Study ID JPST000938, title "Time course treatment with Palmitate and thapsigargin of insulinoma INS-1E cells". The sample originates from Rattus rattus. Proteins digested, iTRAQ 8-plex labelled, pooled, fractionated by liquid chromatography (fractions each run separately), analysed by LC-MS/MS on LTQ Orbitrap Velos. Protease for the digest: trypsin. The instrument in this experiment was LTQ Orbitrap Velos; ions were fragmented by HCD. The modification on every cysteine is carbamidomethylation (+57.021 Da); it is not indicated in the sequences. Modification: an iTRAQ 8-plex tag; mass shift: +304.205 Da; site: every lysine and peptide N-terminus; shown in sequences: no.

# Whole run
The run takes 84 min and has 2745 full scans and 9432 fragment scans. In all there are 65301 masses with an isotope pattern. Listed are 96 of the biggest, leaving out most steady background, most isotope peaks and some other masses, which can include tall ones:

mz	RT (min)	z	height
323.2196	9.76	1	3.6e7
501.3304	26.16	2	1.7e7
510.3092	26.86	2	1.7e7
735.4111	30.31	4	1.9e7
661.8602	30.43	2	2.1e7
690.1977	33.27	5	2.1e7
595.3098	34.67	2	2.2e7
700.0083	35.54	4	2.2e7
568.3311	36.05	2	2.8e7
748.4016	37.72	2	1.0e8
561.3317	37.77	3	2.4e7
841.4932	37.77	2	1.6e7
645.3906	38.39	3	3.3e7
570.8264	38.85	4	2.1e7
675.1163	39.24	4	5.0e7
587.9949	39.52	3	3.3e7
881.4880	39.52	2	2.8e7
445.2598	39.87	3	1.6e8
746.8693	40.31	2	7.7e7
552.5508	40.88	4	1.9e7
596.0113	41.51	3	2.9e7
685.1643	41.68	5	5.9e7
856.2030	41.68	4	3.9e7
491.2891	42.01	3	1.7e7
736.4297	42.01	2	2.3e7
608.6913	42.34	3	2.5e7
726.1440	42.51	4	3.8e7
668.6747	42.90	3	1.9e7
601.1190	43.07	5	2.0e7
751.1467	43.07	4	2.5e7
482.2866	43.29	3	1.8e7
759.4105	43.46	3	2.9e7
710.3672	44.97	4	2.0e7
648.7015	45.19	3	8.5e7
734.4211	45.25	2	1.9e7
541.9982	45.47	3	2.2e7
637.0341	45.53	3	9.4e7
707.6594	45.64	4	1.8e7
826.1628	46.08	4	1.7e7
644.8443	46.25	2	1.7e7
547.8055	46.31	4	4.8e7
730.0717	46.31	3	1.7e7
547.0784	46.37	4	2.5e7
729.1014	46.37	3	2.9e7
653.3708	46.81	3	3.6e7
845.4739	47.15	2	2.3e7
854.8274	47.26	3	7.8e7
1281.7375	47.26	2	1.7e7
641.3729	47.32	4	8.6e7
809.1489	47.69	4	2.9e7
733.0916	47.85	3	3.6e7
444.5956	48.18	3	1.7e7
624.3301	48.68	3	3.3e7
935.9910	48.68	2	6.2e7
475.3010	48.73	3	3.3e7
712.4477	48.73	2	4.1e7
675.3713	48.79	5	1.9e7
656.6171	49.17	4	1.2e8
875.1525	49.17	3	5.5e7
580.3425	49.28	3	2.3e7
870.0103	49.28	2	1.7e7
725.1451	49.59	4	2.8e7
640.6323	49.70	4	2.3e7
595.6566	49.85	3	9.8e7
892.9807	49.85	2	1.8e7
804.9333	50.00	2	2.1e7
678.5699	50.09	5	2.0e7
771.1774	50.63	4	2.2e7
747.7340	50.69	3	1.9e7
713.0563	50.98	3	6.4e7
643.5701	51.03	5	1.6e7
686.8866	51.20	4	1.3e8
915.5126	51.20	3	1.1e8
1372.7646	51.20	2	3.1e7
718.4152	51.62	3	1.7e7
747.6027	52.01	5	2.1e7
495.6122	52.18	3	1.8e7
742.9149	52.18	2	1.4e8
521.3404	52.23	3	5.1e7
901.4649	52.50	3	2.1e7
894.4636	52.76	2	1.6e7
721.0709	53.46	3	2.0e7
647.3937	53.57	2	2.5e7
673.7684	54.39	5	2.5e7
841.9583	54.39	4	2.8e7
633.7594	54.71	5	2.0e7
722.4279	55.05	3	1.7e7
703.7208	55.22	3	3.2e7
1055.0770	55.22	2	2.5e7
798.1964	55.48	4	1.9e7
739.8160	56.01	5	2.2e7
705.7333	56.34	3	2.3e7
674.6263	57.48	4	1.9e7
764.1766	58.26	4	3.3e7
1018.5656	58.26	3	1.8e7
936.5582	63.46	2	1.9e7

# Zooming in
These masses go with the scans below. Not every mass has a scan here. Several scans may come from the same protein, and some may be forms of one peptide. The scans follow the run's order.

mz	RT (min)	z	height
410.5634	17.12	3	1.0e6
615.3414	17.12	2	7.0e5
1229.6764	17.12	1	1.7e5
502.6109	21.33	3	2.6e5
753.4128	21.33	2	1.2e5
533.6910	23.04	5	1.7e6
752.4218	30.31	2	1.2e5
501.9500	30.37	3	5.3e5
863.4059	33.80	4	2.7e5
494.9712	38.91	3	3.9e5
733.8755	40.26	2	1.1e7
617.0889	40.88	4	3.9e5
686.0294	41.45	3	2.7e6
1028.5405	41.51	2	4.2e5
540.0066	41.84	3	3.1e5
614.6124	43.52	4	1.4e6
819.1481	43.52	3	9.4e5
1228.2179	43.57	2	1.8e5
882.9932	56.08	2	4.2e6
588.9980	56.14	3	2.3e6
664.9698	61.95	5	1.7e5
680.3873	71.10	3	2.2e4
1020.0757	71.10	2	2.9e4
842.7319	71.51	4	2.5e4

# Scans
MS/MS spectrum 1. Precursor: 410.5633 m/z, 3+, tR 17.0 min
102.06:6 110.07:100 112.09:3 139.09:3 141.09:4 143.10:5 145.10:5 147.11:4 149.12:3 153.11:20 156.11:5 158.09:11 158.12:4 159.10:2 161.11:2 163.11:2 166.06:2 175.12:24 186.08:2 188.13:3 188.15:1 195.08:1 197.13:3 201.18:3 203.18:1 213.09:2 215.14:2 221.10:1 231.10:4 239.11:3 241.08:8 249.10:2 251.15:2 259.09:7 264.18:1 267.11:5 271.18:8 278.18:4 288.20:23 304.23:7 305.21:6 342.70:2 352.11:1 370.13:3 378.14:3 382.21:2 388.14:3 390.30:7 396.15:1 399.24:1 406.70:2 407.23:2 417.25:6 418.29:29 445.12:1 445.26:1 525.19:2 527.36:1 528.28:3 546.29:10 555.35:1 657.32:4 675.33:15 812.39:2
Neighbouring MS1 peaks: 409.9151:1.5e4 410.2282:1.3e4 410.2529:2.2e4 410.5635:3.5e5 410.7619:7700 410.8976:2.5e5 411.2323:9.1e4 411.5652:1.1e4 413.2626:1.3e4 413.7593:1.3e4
Peak assignments:
y(1)	175.12
y(2)	288.20
y(3)	417.25
y(4)	546.29
y(5)	675.33
y(6)	812.39
y(6)²⁺	406.70
b(1)	418.29
b(2)	555.35
b(2)²⁺	278.18
b(3)²⁺	342.70
b(4)²⁺	407.23
y(1)-NH3	158.09
y(2)-NH3	271.18
y(3)-H2O	399.24
y(4)-H2O	528.28
y(5)-H2O	657.32
a(1)	390.30
a(2)	527.36
internal EE-CO	231.10
internal HE-CO	239.11
internal EE-H2O	241.08
internal HE-H2O	249.10
internal EE	259.09
internal HE	267.11
internal EEE-H2O	370.13
internal HEE-H2O	378.14
internal EEE	388.14
internal HEE	396.15
internal HEEE	525.19
Imm-E	102.06
Imm-H	110.07
Imm-R-NH3	112.09
cleaved tag	305.21
ID: LHEEELR 90%
From: Peripherin (Prph, P21807, Rattus norvegicus) (or a close relative)

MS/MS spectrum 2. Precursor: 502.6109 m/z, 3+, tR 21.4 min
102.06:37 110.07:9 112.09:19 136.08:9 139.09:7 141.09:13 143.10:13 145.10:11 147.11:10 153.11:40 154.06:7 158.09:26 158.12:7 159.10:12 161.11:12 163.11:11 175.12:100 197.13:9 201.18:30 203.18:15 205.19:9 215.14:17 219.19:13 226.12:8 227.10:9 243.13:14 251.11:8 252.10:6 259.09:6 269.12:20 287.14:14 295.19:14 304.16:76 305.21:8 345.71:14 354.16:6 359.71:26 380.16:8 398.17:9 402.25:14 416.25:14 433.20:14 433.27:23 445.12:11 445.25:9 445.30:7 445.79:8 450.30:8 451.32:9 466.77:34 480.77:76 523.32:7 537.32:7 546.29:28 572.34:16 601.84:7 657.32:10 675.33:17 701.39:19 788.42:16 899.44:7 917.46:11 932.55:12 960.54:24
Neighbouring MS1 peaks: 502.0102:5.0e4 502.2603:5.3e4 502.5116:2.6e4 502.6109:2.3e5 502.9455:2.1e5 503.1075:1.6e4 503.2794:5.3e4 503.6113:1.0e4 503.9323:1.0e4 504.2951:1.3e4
Peak assignments:
y(1)	175.12
y(2)	304.16
y(3)	433.20
y(4)	546.29
y(5)	675.33
y(6)	788.42
y(7)	917.46
b(1)	433.27
b(2)²⁺	295.19
b(3)²⁺	359.71
b(4)²⁺	416.25
b(5)	960.54
b(5)²⁺	480.77
b(6)²⁺	537.32
b(7)²⁺	601.84
y(1)-NH3	158.09
y(2)-NH3	287.14
y(5)-H2O	657.32
y(7)-H2O	899.44
b(2)-NH3	572.34
b(3)-NH3	701.39
a(5)	932.55
internal EL-CO	215.14
internal EL	243.13
internal EE	259.09
Imm-E	102.06
Imm-R-NH3	112.09
cleaved tag	305.21
ID: QRELEIEER 99%
From: Eukaryotic translation initiation factor 3 subunit A (Eif3a, Q1JU68, Rattus norvegicus)

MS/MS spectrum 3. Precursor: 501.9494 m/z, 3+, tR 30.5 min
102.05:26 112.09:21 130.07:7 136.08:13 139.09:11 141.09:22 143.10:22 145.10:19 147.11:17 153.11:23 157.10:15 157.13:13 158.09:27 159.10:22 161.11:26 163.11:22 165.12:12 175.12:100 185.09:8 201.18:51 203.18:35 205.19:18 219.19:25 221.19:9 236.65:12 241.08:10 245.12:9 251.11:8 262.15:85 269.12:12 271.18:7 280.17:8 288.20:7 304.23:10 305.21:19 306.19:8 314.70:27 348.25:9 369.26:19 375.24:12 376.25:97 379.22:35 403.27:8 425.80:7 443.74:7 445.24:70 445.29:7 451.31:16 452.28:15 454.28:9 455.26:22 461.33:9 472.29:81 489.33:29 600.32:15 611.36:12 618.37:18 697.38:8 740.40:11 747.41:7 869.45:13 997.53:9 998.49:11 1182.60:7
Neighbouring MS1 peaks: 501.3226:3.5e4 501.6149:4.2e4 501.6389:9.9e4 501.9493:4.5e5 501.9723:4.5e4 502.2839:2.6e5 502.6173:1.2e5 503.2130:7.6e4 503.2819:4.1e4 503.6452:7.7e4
Peak assignments:
y(1)	175.12
y(2)	288.20
y(3)	375.24
y(4)	472.29
y(4)²⁺	236.65
y(5)²⁺	314.70
y(6)²⁺	379.22
y(7)²⁺	443.74
b(1)	376.25
b(2)	489.33
b(3)	618.37
b(4)	747.41
y(1)-NH3	158.09
y(2)-NH3	271.18
y(4)-H2O	454.28
y(4)-NH3	455.26
y(5)-NH3	611.36
y(5)-NH3²⁺	306.19
y(6)-NH3	740.40
y(7)-NH3	869.45
y(8)-NH3	998.49
b(8)-NH3²⁺	600.32
a(1)	348.25
a(2)	461.33
internal PS-CO	157.10
internal PS	185.09
Imm-E	102.05
Imm-R-NH3	112.09
cleaved tag	305.21
ID: ALEEERPSLR 99%
From: Ribonuclease inhibitor (Rnh1, P29315, Rattus norvegicus)

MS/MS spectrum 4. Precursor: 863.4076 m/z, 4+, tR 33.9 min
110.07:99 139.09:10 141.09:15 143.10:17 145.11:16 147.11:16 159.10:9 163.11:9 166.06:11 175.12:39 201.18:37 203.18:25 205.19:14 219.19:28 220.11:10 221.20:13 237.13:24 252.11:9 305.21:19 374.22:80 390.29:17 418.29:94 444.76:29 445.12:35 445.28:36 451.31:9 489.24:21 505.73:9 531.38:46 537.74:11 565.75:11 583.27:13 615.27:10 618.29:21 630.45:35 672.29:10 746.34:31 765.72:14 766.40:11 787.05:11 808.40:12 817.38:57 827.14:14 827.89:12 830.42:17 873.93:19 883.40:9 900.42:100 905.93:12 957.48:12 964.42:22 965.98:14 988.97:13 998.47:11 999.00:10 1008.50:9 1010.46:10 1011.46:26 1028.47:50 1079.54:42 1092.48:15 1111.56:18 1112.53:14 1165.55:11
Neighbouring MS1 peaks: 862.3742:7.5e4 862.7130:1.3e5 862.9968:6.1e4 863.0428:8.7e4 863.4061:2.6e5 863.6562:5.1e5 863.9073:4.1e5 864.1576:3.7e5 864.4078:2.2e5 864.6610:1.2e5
Peak assignments:
y(1)	175.12
y(3)	374.22
y(4)	489.24
y(5)	618.29
y(6)	746.34
y(7)	817.38
y(8)	964.42
y(9)	1092.48
y(10)²⁺	615.27
y(11)²⁺	672.29
b(1)	418.29
b(2)	531.38
b(3)	630.45
b(13)²⁺	905.93
b(17)²⁺	1111.56
b(18)³⁺	787.05
y(8)-CH4SO	900.42
y(9)-CH4SO	1028.47
y(9)-H2O²⁺	537.74
y(10)-CH4SO	1165.55
y(10)-CH4SO²⁺	583.27
b(15)-H2O²⁺	988.97
a(1)	390.29
internal NH	252.11
Imm-H	110.07
cleaved tag	305.21
ID: LLVSM(ox)CQGNRDESPSINHQM(ox)AQEDAQR 99%
From: Annexin (Anxa7, F7F6D1, Rattus norvegicus)

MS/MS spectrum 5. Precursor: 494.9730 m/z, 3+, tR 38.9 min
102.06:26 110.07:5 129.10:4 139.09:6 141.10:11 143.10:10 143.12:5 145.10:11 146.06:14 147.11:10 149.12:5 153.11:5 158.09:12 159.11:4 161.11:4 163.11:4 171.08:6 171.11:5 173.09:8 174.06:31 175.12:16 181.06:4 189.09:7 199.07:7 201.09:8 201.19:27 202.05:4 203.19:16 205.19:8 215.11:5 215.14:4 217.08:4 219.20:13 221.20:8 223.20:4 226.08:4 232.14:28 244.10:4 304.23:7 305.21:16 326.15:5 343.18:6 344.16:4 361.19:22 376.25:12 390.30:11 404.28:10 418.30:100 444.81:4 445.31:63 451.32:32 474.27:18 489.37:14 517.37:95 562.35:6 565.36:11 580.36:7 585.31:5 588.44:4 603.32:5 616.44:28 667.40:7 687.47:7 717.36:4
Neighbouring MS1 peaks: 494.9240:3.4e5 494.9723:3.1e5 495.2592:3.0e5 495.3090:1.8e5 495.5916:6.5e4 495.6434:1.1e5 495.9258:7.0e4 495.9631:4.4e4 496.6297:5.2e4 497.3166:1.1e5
Peak assignments:
y(1)	451.32
y(2)	580.36
y(3)	667.40
b(1)	418.30
b(2)	517.37
b(3)	616.44
b(4)	687.47
y(2)-H2O	562.35
a(1)	390.30
a(2)	489.37
a(3)	588.44
Imm-E	102.06
cleaved tag	305.21
ID: LVVAESEK 99%
From: Nuclear mitotic apparatus protein 1 (Numa1, F1LW91, Rattus norvegicus)

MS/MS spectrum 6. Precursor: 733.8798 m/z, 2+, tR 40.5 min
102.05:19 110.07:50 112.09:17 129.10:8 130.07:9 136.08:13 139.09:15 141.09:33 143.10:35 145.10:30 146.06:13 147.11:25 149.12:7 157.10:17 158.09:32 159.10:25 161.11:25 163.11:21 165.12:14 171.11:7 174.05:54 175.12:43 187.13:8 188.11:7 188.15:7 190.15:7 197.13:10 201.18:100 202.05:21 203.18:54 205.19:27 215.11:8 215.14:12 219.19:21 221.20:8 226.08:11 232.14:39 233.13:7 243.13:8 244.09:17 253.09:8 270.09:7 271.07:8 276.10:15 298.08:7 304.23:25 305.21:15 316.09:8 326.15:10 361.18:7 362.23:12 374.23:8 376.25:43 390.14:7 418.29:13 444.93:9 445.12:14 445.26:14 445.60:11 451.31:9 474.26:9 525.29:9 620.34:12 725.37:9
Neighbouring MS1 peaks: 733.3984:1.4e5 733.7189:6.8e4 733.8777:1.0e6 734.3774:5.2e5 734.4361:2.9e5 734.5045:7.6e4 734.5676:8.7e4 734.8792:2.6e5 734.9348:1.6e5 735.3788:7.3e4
Peak assignments: none
ID: none found

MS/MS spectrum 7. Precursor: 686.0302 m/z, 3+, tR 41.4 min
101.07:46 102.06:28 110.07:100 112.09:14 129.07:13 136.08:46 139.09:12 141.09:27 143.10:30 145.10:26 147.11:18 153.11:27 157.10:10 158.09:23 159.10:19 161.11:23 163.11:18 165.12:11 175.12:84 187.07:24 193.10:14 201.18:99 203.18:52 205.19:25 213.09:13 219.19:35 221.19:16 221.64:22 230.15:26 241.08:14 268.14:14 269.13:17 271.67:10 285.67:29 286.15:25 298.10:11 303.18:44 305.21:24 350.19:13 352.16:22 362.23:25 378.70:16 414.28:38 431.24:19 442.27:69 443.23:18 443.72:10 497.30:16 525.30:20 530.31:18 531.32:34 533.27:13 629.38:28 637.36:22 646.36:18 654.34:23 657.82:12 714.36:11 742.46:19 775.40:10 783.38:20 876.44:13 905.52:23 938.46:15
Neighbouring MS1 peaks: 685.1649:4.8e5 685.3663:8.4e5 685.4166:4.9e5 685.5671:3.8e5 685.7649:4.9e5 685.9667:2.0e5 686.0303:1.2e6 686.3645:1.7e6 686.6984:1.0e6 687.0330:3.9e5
Peak assignments:
y(1)	175.12
y(2)	303.18
y(4)	431.24
y(5)	530.31
y(6)	629.38
y(7)	742.46
y(8)	905.52
y(9)²⁺	531.32
y(11)²⁺	637.36
b(1)	362.23
b(2)	525.30
b(3)	654.34
b(4)	783.38
b(8)²⁺	657.82
b(9)²⁺	714.36
y(1)-NH3	158.09
y(2)-NH3	286.15
a(2)	497.30
Imm-Q	101.07
Imm-E	102.06
Imm-R-NH3	112.09
Imm-Y	136.08
cleaved tag	305.21
ID: GYEEPDRYIVVGAQR 99%
From: Transferrin receptor protein 1 (Tfrc, Q99376, Rattus norvegicus)

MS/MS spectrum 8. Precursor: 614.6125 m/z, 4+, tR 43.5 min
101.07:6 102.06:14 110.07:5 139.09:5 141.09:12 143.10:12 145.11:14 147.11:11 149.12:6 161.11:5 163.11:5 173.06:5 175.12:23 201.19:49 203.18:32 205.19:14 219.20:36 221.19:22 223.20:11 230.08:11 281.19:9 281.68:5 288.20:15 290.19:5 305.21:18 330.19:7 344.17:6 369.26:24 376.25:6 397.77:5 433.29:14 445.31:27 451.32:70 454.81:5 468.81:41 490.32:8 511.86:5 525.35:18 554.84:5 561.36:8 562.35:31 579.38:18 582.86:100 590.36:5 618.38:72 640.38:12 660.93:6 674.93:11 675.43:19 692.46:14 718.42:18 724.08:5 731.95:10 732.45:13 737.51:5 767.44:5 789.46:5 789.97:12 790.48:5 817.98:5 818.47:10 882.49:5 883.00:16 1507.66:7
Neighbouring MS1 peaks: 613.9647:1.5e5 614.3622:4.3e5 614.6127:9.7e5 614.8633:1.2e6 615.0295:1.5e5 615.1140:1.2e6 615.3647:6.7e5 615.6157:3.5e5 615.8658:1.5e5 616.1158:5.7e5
Peak assignments:
y(1)	451.32
y(2)	579.38
y(2)²⁺	290.19
y(3)	692.46
b(1)	737.51
b(1)²⁺	369.26
b(2)²⁺	397.77
b(3)²⁺	433.29
b(4)²⁺	468.81
b(5)²⁺	525.35
b(6)²⁺	582.86
b(7)²⁺	618.38
b(8)²⁺	674.93
b(9)²⁺	731.95
b(10)²⁺	789.46
b(11)²⁺	817.98
b(12)²⁺	882.49
y(2)-H2O	561.36
y(2)-NH3	562.35
y(3)-NH3	675.43
internal DG	173.06
internal ND	230.08
Imm-Q	101.07
Imm-E	102.06
cleaved tag	305.21
b(9)²⁺ M+1	732.45
ID: KGAAIDALNDGELQK 99%
From: Hsc70-interacting protein (St13, P50503, Rattus norvegicus)

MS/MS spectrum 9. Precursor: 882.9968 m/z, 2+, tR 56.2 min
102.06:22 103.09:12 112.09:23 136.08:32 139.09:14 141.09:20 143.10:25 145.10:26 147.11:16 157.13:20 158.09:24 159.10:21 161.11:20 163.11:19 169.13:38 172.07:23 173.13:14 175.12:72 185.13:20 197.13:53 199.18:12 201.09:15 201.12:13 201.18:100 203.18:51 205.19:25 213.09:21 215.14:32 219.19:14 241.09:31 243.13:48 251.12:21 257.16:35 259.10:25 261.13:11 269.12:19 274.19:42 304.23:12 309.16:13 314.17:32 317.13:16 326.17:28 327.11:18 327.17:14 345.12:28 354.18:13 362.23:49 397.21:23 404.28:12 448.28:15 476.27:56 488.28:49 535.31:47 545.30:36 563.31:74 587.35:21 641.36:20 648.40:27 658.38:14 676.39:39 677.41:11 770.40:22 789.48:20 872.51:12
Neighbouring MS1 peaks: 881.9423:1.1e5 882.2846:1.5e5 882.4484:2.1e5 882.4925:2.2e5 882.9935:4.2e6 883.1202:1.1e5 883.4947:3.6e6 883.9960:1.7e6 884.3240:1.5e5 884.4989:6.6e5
Peak assignments:
y(2)	274.19
y(5)	587.35
y(9)²⁺	545.30
b(1)	362.23
b(2)	476.27
b(3)	563.31
b(4)	676.39
b(5)	789.48
y(2)-NH3	257.16
b(4)-H2O	658.38
b(6)-CH4SO	872.51
a(2)	448.28
a(3)	535.31
a(4)	648.40
internal LEA	314.17
Imm-E	102.06
Imm-R-NH3	112.09
b(4) M+1	677.41
ID: GNSIIM(ox)LEALERV 99%
From: Small nuclear ribonucleoprotein G (Snrpg, B5DEP7, Rattus norvegicus)

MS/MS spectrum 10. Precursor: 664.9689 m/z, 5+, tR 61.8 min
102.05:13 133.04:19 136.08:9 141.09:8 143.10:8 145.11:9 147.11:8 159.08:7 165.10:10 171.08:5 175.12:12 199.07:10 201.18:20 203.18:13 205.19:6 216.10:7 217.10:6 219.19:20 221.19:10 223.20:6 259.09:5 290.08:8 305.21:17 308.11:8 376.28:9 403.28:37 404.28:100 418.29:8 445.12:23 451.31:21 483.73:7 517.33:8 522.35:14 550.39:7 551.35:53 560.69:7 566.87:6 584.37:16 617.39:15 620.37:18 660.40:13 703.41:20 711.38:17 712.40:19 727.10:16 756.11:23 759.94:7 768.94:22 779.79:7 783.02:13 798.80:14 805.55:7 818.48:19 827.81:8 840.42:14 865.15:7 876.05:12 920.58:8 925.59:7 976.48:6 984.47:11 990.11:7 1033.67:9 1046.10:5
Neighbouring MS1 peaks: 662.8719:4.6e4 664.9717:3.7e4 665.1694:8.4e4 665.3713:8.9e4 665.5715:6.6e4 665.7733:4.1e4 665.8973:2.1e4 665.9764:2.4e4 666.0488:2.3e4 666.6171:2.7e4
Peak assignments:
y(1)	175.12
y(4)	805.55
y(4)²⁺	403.28
y(5)	920.58
y(6)	1033.67
y(6)²⁺	517.33
y(7)²⁺	566.87
y(8)²⁺	783.02
y(8)³⁺	522.35
y(9)³⁺	560.69
y(10)²⁺	876.05
y(10)³⁺	584.37
y(11)²⁺	925.59
y(11)³⁺	617.39
y(12)²⁺	990.11
y(12)³⁺	660.40
y(13)³⁺	703.41
y(14)³⁺	727.10
y(15)³⁺	756.11
y(16)³⁺	779.79
y(17)³⁺	798.80
y(18)³⁺	827.81
b(1)	404.28
b(2)	551.35
b(3)	711.38
b(4)	840.42
b(6)	984.47
y(13)-NH3²⁺	1046.10
a(1)	376.28
internal AS	159.08
internal SGA	216.10
internal EE	259.09
internal CE	290.08
internal FC	308.11
Imm-E	102.05
Imm-C(cam)	133.04
cleaved tag	305.21
ID: VFCESGASAEEVADKVLDVVKR 99%
From: Threonine synthase-like 1 (Thnsl1, E9PTK4, Rattus norvegicus)

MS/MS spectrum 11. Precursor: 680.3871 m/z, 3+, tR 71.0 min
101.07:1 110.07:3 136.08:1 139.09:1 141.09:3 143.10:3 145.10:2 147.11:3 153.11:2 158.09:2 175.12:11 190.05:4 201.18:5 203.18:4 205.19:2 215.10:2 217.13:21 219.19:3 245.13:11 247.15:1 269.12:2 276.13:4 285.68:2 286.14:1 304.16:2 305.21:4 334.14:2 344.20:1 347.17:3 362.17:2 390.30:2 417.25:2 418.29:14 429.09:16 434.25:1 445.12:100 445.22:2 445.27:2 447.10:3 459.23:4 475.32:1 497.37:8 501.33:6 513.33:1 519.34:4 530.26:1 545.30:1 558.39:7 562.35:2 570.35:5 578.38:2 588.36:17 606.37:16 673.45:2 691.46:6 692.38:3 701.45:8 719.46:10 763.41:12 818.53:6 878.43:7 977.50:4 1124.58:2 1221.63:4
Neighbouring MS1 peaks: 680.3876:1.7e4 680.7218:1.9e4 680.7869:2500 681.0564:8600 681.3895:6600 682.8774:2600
Peak assignments:
y(1)	175.12
y(2)	304.16
y(3)	417.25
y(4)	545.30
y(5)	692.38
y(6)	763.41
y(7)	878.43
y(8)	977.50
y(9)	1124.58
y(10)	1221.63
b(1)	418.29
b(2)	519.34
b(3)	606.37
b(4)	719.46
b(5)	818.53
y(1)-NH3	158.09
b(2)-H2O	501.33
b(3)-H2O	588.36
b(4)-H2O	701.45
a(1)	390.30
a(3)	578.38
a(4)	691.46
internal VDA	286.14
internal DAF	334.14
internal VPF	344.20
internal AFQ	347.17
internal FVD	362.17
internal PFVD	459.23
internal PFVDA	530.26
Imm-Q	101.07
cleaved tag	305.21
ID: LTSLVPFVDAFQLER 99%
From: Eukaryotic translation initiation factor 3 subunit A (Eif3a, Q1JU68, Rattus norvegicus)

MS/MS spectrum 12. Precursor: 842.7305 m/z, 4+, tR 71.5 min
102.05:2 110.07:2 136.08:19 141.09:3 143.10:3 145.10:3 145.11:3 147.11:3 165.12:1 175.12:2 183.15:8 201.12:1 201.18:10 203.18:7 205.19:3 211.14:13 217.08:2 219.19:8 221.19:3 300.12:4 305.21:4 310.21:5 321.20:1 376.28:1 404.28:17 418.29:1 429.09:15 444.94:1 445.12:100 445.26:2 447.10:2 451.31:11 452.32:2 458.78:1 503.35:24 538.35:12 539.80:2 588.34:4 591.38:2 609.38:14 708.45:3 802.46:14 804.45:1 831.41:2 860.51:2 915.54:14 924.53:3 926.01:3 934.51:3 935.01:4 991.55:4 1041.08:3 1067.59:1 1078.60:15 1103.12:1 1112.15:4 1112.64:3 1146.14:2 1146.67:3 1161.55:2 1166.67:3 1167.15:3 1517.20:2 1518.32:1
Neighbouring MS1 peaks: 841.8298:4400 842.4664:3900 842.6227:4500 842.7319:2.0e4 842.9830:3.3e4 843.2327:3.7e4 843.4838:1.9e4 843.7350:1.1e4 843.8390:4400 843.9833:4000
Peak assignments:
y(1)	451.31
y(2)	538.35
y(3)	609.38
y(4)	708.45
y(6)	924.53
y(14)²⁺	934.51
b(1)	404.28
b(2)	503.35
b(5)	802.46
b(6)	915.54
b(7)	1078.60
y(3)-H2O	591.38
a(1)	376.28
internal PSD	300.12
internal PLV	310.21
Imm-E	102.05
Imm-Y	136.08
cleaved tag	305.21
y(1) M+1	452.32
y(14)²⁺ M+1	935.01
ID: VVPSDLYPLVLGFLRDNQLSEVASK 90%
From: Nucleolar and coiled-body phosphoprotein 1 (Nolc1, P41777, Rattus norvegicus)

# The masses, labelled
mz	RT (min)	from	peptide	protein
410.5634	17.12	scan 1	LHEEELR	Prph (or a close relative)
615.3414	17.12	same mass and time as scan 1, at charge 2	LHEEELR	Prph (or a close relative)
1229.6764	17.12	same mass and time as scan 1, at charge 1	LHEEELR	Prph (or a close relative)
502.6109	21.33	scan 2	QRELEIEER	Eif3a
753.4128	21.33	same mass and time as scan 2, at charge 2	QRELEIEER	Eif3a
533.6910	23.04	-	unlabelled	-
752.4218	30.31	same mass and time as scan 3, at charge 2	ALEEERPSLR	Rnh1
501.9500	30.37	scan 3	ALEEERPSLR	Rnh1
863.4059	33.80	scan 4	LLVSM(ox)CQGNRDESPSINHQM(ox)AQEDAQR	Anxa7
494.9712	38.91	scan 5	LVVAESEK	Numa1
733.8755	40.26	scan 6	unlabelled	-
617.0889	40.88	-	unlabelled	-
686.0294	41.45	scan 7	GYEEPDRYIVVGAQR	Tfrc
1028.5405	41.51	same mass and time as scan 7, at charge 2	GYEEPDRYIVVGAQR	Tfrc
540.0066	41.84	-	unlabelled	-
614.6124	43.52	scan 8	KGAAIDALNDGELQK	St13
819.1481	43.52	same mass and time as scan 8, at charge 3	KGAAIDALNDGELQK	St13
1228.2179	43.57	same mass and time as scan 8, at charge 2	KGAAIDALNDGELQK	St13
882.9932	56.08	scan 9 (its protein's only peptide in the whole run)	GNSIIM(ox)LEALERV	Snrpg (rests on one peptide)
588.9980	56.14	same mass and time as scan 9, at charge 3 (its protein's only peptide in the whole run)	GNSIIM(ox)LEALERV	Snrpg (rests on one peptide)
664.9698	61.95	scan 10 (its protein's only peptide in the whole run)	VFCESGASAEEVADKVLDVVKR	Thnsl1 (rests on one peptide)
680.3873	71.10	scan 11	LTSLVPFVDAFQLER	Eif3a
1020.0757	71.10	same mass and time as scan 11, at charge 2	LTSLVPFVDAFQLER	Eif3a
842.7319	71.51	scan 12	VVPSDLYPLVLGFLRDNQLSEVASK	Nolc1

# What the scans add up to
- Scans 2 and 11: 2 peptides of Eukaryotic translation initiation factor 3 subunit A (Eif3a, Q1JU68, Rattus norvegicus). These scans cover residues 455-469 and 860-868 of its 1354 residues.